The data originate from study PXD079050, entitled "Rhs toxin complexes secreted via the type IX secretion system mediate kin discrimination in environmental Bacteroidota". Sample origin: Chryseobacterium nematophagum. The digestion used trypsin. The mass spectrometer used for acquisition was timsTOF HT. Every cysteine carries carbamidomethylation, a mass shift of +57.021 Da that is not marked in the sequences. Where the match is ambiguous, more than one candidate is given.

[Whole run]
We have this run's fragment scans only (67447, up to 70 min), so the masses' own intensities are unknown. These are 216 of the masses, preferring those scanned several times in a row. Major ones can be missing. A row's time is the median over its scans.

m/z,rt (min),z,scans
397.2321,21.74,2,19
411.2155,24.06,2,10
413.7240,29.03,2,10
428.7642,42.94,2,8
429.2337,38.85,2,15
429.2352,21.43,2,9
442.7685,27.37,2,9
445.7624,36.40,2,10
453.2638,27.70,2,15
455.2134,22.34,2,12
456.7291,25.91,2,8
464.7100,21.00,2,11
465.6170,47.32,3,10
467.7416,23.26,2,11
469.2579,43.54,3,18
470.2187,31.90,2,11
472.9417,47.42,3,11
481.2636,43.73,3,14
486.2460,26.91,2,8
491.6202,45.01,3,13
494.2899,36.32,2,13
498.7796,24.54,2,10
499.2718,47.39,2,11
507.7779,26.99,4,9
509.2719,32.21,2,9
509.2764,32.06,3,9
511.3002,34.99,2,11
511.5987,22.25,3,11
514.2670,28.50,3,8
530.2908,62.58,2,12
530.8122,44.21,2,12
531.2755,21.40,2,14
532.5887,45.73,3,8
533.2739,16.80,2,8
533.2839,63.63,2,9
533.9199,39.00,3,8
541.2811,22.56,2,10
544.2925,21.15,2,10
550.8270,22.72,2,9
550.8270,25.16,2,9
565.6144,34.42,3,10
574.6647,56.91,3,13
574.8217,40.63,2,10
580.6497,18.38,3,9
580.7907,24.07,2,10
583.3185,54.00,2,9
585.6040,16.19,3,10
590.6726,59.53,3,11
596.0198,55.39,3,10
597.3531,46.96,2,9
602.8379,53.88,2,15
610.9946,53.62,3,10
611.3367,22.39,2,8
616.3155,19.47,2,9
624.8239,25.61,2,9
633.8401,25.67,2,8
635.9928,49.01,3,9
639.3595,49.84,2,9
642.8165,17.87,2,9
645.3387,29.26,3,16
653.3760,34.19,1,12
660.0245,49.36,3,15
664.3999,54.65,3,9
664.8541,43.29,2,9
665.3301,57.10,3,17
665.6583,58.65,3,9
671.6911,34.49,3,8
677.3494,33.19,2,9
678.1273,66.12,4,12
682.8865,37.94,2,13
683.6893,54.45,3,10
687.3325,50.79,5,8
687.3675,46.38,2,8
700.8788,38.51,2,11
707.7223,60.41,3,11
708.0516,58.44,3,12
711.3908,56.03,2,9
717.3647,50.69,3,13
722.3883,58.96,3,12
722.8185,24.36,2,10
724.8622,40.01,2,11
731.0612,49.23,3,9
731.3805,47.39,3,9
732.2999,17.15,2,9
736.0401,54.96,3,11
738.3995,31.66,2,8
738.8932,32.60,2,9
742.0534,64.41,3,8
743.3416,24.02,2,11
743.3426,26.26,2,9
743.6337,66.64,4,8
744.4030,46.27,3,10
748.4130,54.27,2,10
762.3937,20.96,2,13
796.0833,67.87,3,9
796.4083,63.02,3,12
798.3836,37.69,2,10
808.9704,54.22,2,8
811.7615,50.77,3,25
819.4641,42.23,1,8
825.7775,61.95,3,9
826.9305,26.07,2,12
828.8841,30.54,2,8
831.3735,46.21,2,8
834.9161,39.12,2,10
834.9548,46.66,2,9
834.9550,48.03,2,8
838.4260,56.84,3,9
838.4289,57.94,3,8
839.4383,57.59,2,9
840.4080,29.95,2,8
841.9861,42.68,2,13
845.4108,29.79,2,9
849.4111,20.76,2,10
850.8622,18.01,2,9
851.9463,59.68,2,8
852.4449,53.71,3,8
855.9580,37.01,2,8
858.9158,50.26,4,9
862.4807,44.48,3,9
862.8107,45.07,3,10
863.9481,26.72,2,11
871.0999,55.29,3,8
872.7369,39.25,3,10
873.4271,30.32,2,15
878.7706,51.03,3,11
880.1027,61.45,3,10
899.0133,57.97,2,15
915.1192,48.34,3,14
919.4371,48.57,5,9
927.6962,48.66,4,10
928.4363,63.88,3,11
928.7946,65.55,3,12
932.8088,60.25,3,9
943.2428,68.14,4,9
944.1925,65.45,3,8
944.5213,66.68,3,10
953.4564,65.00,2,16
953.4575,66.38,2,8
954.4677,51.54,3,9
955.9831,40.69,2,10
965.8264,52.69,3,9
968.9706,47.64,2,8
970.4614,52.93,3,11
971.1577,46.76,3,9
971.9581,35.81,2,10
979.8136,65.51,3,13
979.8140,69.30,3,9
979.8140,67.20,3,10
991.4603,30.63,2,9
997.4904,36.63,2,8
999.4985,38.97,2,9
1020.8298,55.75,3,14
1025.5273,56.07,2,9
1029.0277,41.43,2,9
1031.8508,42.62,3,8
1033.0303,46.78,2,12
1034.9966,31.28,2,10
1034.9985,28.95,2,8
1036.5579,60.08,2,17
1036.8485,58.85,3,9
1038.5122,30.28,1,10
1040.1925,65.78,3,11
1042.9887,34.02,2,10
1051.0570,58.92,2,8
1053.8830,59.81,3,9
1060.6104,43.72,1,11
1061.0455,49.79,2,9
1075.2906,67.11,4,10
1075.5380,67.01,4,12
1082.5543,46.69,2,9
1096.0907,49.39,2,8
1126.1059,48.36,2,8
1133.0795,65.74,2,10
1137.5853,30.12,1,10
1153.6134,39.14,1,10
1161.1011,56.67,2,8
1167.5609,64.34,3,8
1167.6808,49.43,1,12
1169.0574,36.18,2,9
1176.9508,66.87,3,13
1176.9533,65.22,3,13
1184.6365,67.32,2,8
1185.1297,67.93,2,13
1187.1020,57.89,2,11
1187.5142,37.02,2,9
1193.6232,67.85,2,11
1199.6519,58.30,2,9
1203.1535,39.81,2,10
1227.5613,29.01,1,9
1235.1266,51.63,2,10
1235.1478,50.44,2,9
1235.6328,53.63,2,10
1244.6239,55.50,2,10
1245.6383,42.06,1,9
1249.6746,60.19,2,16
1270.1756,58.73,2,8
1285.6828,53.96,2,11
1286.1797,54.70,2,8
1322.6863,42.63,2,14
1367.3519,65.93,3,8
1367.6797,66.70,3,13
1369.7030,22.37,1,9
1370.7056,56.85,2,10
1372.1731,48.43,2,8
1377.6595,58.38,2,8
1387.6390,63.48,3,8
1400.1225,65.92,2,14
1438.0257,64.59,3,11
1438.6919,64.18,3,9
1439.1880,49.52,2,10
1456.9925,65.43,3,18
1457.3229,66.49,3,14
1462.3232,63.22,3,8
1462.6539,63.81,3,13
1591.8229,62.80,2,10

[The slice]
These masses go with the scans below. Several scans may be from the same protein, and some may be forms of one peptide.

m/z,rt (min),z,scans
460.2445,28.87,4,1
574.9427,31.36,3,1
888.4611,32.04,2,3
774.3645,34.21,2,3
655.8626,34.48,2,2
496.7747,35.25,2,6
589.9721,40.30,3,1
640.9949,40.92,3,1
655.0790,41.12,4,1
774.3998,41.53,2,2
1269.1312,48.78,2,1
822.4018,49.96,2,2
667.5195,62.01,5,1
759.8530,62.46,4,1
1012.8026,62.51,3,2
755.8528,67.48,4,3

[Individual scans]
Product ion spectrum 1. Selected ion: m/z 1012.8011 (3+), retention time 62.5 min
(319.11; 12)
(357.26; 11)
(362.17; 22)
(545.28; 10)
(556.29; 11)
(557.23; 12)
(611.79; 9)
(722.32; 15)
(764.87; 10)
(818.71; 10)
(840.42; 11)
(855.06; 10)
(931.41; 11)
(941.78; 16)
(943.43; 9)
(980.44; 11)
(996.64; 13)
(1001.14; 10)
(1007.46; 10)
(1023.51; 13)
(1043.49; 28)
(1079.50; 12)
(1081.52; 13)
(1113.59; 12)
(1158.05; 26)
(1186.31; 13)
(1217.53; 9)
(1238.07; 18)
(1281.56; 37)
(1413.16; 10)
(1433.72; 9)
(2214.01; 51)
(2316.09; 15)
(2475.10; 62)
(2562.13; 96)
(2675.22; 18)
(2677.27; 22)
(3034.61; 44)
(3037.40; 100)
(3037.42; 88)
Likeliest peptide: VDFISCTGANLEEDLM(ox)NLVAHSHYER (highly likely)
From: Deoxyhypusine synthase (D1632_16825, A0A3M7L6Z5)
Peak assignments:
2562.13  y22
2475.10  y21
2214.01  y19
1281.56  y22++
1043.49  y17++
1158.05  y20++
362.17  b3
2675.22  y23
1238.07  y21++
722.32  b6
556.29  y9++

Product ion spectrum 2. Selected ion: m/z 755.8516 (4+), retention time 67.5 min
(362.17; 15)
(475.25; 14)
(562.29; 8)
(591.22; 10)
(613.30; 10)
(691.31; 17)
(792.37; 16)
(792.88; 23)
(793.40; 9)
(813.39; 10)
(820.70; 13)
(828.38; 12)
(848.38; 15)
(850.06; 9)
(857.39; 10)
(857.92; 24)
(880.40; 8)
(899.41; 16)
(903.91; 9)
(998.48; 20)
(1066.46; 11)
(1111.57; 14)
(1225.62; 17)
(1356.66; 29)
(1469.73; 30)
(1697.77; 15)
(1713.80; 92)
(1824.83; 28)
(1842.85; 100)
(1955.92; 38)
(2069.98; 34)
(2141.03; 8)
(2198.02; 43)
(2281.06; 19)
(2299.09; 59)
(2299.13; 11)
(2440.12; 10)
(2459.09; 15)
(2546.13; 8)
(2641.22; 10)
Against scan 1, this peptide measures about 16.00 Da lighter. Recurring here: scan 1's b3. Shifted by that mass: that scan's y19 to 2198.02, y21 to 2459.09, y22 to 2546.13.
Likeliest peptide: VDFISCTGANLEEDLMNLVAHSHYER (almost certain)
From: Deoxyhypusine synthase (D1632_16825, A0A3M7L6Z5)
Peak assignments:
1842.85  y15
1713.80  y14
2299.09  y20
2198.02  y19
1955.92  y16
2069.98  y17
1469.73  y12
1356.66  y11
1824.83  y15-H2O
792.88  y13++
998.48  y8
2281.06  y20-H2O
691.31  y5
1225.62  y10
899.41  y7
2459.09  y21
362.17  b3
848.38  y14-H2O++
475.25  b4
1111.57  y9
828.38  y6
613.30  y10++
2641.22  y23-H2O
857.39  y14++
2141.03  y18
562.29  b5
2546.13  y22
880.40  b8

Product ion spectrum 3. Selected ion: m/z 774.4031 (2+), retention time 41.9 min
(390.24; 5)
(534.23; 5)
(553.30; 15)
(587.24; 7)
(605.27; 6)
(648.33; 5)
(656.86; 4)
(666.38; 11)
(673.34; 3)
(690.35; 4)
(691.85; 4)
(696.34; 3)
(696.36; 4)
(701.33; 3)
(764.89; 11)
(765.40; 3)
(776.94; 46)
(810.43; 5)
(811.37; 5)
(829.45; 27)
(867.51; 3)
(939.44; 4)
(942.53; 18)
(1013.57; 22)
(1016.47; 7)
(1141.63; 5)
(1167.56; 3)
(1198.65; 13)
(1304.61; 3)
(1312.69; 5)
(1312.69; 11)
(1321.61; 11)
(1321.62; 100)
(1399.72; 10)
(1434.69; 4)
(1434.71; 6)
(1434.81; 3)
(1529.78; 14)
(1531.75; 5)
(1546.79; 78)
Likeliest peptide: LLPGDLQDKFDMR (almost certain)
From: SDR family oxidoreductase (D1632_04455, A0A3M7LD36)
Peak assignments:
1321.62  y11
1434.71  y12
811.37  y6
696.36  y5
939.44  y7
765.40  parent-H2O++
1304.61  y11-NH3
1167.56  y9

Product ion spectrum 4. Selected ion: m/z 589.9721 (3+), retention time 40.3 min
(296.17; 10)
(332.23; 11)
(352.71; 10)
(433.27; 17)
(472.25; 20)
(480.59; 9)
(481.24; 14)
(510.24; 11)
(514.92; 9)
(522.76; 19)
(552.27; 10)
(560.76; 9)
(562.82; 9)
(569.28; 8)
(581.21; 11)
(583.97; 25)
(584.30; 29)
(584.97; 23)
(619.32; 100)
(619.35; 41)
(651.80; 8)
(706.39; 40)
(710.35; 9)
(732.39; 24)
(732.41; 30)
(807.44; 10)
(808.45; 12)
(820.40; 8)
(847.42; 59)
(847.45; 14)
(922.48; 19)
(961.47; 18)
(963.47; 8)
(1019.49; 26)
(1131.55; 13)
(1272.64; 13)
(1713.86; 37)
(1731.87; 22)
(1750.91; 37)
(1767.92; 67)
Likeliest peptide: unassigned

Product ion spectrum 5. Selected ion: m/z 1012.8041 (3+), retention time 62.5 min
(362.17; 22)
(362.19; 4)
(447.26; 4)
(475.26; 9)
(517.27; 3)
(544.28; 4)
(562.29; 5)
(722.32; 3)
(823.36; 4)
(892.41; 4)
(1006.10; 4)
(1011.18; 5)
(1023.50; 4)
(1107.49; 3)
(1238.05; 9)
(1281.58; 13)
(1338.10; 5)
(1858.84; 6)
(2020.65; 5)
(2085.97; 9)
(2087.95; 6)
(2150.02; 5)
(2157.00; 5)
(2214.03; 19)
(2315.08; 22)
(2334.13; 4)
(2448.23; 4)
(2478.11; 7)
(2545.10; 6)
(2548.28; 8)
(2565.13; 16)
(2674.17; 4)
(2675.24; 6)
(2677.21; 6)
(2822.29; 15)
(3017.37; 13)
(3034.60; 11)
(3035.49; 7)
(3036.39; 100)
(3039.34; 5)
Same precursor as scan 1 and at about the same time. The peaks in common include scan 1's b3, b6, y19, y21++, y22++ and y23.
Likeliest peptide: VDFISCTGANLEEDLM(ox)NLVAHSHYER (highly likely)
From: Deoxyhypusine synthase (D1632_16825, A0A3M7L6Z5)
Peak assignments:
3036.39  parent
2315.08  y20
362.17  b3
2214.03  y19
2822.29  y24
1281.58  y22++
475.26  b4
1238.05  y21++
2085.97  y17
2675.24  y23
1858.84  y15
2545.10  y22-NH3
562.29  b5
2157.00  y18
2150.02  y19-CH4SO
1338.10  y23++
447.26  a4
823.36  b7
544.28  b5-H2O
892.41  y23+++
722.32  b6

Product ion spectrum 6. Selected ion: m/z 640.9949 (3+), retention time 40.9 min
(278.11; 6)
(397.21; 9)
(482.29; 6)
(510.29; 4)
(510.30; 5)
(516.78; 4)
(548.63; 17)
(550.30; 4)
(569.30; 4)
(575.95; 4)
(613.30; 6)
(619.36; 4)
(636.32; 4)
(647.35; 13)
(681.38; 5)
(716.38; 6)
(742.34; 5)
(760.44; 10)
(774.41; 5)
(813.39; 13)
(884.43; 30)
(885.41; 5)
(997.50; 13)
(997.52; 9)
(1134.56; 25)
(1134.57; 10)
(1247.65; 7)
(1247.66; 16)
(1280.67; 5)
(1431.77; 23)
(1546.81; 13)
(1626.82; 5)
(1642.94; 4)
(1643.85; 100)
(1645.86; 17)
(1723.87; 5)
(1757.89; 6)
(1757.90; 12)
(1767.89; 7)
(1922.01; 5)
Likeliest peptide: YNPDAIIHLAAESHVDR (almost certain)
From: dTDP-glucose 4,6-dehydratase (rfbB, A0A3M7LFV1)
Peak assignments:
1643.85  y15
884.43  y8
1134.56  y10
1431.77  y13
1546.81  y14
997.50  y9
647.35  internal PDAIIH
813.39  y7
397.21  internal PDAI
1247.65  y11
716.38  y13++
1757.89  y16
613.30  y5
278.11  b2
1626.82  y15-NH3
742.34  y6
510.29  internal PDAII

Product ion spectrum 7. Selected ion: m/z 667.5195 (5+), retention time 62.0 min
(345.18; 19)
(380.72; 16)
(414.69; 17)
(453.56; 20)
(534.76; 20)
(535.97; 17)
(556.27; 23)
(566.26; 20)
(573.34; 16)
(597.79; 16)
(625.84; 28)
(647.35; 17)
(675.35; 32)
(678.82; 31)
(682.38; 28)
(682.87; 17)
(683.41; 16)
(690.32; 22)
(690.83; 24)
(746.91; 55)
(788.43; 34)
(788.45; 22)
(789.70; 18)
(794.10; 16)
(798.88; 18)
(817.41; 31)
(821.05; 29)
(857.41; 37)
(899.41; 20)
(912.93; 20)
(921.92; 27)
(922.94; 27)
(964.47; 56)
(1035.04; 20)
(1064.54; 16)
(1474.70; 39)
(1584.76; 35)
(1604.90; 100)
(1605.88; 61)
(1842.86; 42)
Against scan 2, this peptide measures about 313.18 Da heavier. The peaks in common include scan 2's y7, y14++ and y15. Shifted by that mass: scan 2's b3 to 675.35 (b6 here), b4 to 788.43 (b7 here).
Likeliest peptide: QGKVDFISCTGANLEEDLMNLVAHSHYER (highly likely)
From: Deoxyhypusine synthase (D1632_16825, A0A3M7L6Z5)
Peak assignments:
1842.86  y15
1474.70  b14-NH3
857.41  y14++
1584.76  y13
788.43  b7
675.35  b6
678.82  y11++
921.92  y15++
912.93  y15-H2O++
899.41  y7
647.35  a6
414.69  y6++

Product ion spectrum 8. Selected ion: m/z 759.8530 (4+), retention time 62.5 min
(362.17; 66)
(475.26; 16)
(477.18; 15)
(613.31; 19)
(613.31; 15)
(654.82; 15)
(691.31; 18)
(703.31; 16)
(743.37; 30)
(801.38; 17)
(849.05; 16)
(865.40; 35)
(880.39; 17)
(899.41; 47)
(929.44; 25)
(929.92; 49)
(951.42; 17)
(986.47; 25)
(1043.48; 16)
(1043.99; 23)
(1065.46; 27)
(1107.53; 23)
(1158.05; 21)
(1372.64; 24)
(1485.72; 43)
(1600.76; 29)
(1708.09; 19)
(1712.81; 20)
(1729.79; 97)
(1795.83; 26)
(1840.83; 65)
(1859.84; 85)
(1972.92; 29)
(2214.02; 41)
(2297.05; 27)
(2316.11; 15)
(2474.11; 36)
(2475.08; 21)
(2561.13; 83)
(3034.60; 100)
Same neutral mass as scan 1, at another charge and at about the same time. Shared peaks include scan 1's b3, y17++, y19, y20++ and y21.
Likeliest peptide: VDFISCTGANLEEDLM(ox)NLVAHSHYER (almost certain)
From: Deoxyhypusine synthase (D1632_16825, A0A3M7L6Z5)
Peak assignments:
1729.79  y14
362.17  b3
1840.83  y15-H2O
929.92  y15++
899.41  y7
1485.72  y12
2214.02  y19
865.40  y14++
743.37  y12++
1600.76  y13
1065.46  b10
2297.05  y20-H2O
986.47  y16++
1372.64  y11
1107.53  y19++
1043.99  y17++ M+1
1158.05  y20++
2475.08  y21
613.31  y10++
691.31  y5
951.42  b9
880.39  b8
1043.48  y17++
475.26  b4

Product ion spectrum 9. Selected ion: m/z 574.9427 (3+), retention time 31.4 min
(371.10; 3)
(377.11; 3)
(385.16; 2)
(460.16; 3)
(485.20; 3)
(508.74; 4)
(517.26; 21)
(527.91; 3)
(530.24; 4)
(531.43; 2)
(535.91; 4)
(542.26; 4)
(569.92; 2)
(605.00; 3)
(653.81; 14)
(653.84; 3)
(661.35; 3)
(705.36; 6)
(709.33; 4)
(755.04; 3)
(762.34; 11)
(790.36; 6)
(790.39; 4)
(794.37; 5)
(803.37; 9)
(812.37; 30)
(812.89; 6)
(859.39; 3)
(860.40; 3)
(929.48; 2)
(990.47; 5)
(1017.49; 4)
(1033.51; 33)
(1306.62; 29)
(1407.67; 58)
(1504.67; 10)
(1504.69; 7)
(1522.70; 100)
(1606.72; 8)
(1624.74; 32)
Likeliest peptide: VTDTCIPEEEAFRR (highly likely)
From: Deoxyhypusine synthase (D1632_16825, A0A3M7L6Z5)
Peak assignments:
1522.70  y12
1407.67  y11
1033.51  y8
812.37  y13++
1306.62  y10
517.26  y8++
653.81  y10++
803.37  y13-H2O++
1606.72  y13-NH3
1504.69  y12-H2O
790.39  y6-NH3
508.74  y8-NH3++
661.35  y5-NH3

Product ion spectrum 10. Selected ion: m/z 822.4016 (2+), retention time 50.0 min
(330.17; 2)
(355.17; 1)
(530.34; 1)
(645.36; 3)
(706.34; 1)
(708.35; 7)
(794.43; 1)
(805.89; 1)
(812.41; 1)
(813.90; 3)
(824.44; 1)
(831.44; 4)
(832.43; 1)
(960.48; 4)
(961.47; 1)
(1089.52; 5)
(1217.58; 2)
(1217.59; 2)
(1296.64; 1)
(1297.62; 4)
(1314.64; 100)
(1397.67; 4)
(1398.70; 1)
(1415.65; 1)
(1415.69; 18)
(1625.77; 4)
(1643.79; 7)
Likeliest peptide: DLTPQEEWDLLER (almost certain)
From: Deoxyhypusine synthase (D1632_16825, A0A3M7L6Z5)
Peak assignments:
1314.64  y10
1415.69  y11
1643.79  parent
708.35  y11++
1089.52  y8
1397.67  y11-H2O
1297.62  y10-NH3
831.44  y6
960.48  y7
645.36  y5
813.90  parent-NH3++
330.17  b3
1217.58  y9
530.34  y4

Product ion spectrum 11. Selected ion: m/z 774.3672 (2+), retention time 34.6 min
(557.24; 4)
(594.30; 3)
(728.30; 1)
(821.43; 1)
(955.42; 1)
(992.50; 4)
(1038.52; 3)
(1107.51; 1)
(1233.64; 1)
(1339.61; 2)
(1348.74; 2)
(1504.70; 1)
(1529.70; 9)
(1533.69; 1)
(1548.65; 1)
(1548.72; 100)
Likeliest peptide: HVTM(ox)AGNNLGFTGGR (about even)
From: Fibrobacter succinogenes major paralogous domain-containing protein (D1631_18235, A0A3M7TC93), if the peptide is right
Peak assignments:
992.50  y10
594.30  y6
821.43  y8

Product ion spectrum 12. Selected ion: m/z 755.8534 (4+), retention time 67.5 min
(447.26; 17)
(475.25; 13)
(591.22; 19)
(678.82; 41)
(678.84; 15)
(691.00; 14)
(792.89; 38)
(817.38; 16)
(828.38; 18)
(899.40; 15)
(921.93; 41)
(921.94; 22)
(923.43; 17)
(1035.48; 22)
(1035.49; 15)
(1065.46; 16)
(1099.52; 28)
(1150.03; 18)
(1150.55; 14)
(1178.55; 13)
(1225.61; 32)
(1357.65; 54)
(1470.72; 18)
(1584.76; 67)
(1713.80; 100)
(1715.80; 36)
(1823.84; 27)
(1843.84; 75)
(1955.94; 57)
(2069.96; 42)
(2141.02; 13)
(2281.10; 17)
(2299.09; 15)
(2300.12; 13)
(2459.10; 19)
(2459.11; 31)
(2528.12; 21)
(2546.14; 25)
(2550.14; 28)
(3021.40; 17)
Same precursor as scan 2 and at about the same time. The peaks in common include that scan's y13++, y14, y16, y17, y18, y20, y21 and y22.
Likeliest peptide: VDFISCTGANLEEDLMNLVAHSHYER (almost certain)
From: Deoxyhypusine synthase (D1632_16825, A0A3M7L6Z5)
Peak assignments:
1713.80  y14
1584.76  y13
1955.94  y16
2069.96  y17
678.82  y11++
921.93  y15++
792.89  y13++
1225.61  y10
2459.11  y21
1099.52  y19++
2546.14  y22
2528.12  y22-H2O
828.38  y6
1150.03  y20++
447.26  a4
2281.10  y20-H2O
1065.46  b10
899.40  y7
1035.49  y17++
2299.09  y20
1150.55  a11
475.25  b4
1178.55  b11
2141.02  y18

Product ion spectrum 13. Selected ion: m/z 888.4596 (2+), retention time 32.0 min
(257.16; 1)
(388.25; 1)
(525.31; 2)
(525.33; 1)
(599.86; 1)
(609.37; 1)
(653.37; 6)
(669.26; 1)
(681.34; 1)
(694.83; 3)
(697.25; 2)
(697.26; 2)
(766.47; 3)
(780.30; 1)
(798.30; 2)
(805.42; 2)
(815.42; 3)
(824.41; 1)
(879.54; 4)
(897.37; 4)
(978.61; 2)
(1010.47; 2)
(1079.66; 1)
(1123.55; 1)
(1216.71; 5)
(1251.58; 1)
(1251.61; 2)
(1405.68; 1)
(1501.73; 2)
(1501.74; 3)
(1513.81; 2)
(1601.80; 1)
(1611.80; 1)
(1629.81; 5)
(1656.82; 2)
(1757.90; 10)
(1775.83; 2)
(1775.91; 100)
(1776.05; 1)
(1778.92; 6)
Likeliest peptide: unidentified

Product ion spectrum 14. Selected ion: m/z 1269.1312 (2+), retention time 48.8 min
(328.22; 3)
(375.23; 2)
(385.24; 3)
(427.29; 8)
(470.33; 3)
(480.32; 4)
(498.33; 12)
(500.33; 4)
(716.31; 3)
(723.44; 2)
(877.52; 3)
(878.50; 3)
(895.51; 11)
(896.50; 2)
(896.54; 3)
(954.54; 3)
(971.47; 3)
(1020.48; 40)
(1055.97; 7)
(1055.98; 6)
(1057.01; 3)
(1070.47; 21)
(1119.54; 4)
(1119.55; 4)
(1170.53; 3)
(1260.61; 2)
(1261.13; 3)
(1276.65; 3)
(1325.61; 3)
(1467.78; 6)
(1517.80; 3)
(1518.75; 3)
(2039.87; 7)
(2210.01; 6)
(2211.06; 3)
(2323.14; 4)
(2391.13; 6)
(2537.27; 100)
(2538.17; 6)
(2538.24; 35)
Likeliest peptide: no confident match

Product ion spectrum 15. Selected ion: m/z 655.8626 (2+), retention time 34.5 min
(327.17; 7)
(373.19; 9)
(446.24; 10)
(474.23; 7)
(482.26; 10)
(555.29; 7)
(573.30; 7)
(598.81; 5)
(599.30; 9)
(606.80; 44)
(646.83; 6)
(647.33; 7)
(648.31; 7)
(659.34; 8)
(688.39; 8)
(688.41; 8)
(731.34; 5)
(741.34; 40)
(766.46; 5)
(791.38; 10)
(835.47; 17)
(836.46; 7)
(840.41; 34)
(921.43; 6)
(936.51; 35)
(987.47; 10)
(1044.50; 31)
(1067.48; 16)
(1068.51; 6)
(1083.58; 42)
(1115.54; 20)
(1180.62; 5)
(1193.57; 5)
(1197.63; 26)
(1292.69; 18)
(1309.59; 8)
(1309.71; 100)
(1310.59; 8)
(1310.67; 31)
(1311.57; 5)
Likeliest peptide: LNFTFNEAVKK (almost certain)
From: 3-oxoacyl-[acyl-carrier-protein] synthase 2 (fabF, A0A3M7L5S0)
Peak assignments:
1083.58  y9
936.51  y8
1197.63  y10
835.47  y7
688.41  y6
1180.62  y10-NH3

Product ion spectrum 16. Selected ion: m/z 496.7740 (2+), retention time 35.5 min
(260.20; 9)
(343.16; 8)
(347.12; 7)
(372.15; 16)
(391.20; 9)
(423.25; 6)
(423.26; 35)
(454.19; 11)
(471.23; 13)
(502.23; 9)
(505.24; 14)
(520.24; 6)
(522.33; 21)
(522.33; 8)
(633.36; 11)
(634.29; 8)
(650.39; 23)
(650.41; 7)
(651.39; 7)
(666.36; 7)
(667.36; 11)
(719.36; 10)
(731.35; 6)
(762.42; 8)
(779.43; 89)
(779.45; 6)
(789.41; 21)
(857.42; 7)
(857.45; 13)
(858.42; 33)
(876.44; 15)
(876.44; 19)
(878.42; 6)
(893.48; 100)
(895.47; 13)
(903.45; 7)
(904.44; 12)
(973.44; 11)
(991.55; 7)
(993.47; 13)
Likeliest peptide: VNENLYLK (almost certain)
From: TetR/AcrR family transcriptional regulator (D1632_12525, A0A3M7L6S3)
Peak assignments:
893.48  y7
779.43  y6
423.26  y3
650.39  y5
876.44  y7-NH3
471.23  internal NENL
633.36  y5-NH3
260.20  y2
391.20  internal NLY
343.16  b3
520.24  internal ENLY

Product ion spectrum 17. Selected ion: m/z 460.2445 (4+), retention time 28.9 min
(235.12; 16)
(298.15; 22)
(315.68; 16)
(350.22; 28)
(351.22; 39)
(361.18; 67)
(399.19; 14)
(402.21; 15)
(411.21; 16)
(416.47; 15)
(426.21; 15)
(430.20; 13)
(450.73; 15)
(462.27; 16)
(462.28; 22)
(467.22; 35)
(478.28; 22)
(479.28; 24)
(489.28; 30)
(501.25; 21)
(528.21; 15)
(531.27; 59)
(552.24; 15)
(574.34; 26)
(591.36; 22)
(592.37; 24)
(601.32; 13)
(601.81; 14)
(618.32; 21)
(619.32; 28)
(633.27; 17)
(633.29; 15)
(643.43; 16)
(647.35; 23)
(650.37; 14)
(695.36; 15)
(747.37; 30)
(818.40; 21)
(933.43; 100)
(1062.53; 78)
Likeliest peptide: HIVQIWKDAEEKGER (almost certain)
From: Deoxyhypusine synthase (D1632_16825, A0A3M7L6Z5)
Peak assignments:
933.43  y8
361.18  y3
531.27  y9++
467.22  y8++
489.28  y4
747.37  y6
350.22  b3
574.34  b5-NH3
478.28  b4
591.36  b5
618.32  y5
818.40  y7
601.81  b10-H2O++

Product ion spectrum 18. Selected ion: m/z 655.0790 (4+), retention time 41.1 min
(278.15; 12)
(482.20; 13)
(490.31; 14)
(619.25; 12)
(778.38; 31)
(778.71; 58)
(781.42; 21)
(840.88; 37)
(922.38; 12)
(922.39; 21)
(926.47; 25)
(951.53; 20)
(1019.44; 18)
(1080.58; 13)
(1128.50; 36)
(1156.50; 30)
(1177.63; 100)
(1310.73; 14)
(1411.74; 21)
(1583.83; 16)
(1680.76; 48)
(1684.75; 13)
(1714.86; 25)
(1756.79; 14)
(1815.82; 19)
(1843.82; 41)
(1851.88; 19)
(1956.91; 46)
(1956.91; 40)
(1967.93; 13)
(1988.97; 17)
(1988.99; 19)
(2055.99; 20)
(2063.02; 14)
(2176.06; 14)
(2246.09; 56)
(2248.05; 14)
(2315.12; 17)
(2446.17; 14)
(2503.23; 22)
Likeliest peptide: GGGLSADAHHMTAPHPEGLGAYLVMK (almost certain)
From: 3-oxoacyl-[acyl-carrier-protein] synthase 2 (fabF, A0A3M7L5S0)
Peak assignments:
1177.63  y11
778.71  y22+++ M+1
2246.09  y21
778.38  y22+++
1714.86  y16
926.47  y17++
2503.23  y24
781.42  y7
1411.74  y13
951.53  y9
1988.99  y18
2315.12  y22-H2O
1583.83  y15
2446.17  y23
490.31  y4
1080.58  y10
278.15  y2

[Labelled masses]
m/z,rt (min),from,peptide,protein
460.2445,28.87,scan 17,HIVQIWKDAEEKGER,Deoxyhypusine synthase (A0A3M7L6Z5)
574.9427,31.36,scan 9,VTDTCIPEEEAFRR,Deoxyhypusine synthase (A0A3M7L6Z5)
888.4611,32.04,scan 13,no label,-
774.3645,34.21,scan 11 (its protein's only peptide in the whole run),HVTM(ox)AGNNLGFTGGR (uncertain),"Fibrobacter succinogenes major paralogous domain-containing protein (A0A3M7TC93), if the peptide is right (rests on one peptide)"
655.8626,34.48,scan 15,LNFTFNEAVKK,fabF
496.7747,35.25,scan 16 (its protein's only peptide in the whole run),VNENLYLK,TetR/AcrR family transcriptional regulator (A0A3M7L6S3) (rests on one peptide)
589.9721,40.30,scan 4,no label,-
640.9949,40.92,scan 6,YNPDAIIHLAAESHVDR,rfbB
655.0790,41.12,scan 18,GGGLSADAHHMTAPHPEGLGAYLVMK,fabF
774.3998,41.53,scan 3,LLPGDLQDKFDMR,SDR family oxidoreductase (A0A3M7LD36)
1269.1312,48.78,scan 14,no label,-
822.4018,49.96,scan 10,DLTPQEEWDLLER,Deoxyhypusine synthase (A0A3M7L6Z5)
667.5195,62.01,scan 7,QGKVDFISCTGANLEEDLMNLVAHSHYER,Deoxyhypusine synthase (A0A3M7L6Z5)
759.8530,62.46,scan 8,VDFISCTGANLEEDLM(ox)NLVAHSHYER,Deoxyhypusine synthase (A0A3M7L6Z5)
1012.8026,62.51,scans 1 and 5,VDFISCTGANLEEDLM(ox)NLVAHSHYER,Deoxyhypusine synthase (A0A3M7L6Z5)
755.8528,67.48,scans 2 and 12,VDFISCTGANLEEDLMNLVAHSHYER,Deoxyhypusine synthase (A0A3M7L6Z5)

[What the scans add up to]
- Scans 1, 2, 5, 7, 8, 9, 10, 12 and 17: 5 peptides of Deoxyhypusine synthase (D1632_16825, A0A3M7L6Z5). These scans cover residues 61-89, 95-107, 112-125 and 129-143 of its 324 residues.
- Scans 15 and 18: 2 peptides of 3-oxoacyl-[acyl-carrier-protein] synthase 2 (fabF, A0A3M7L5S0). These scans cover residues 260-285 and 380-390 of its 414 residues.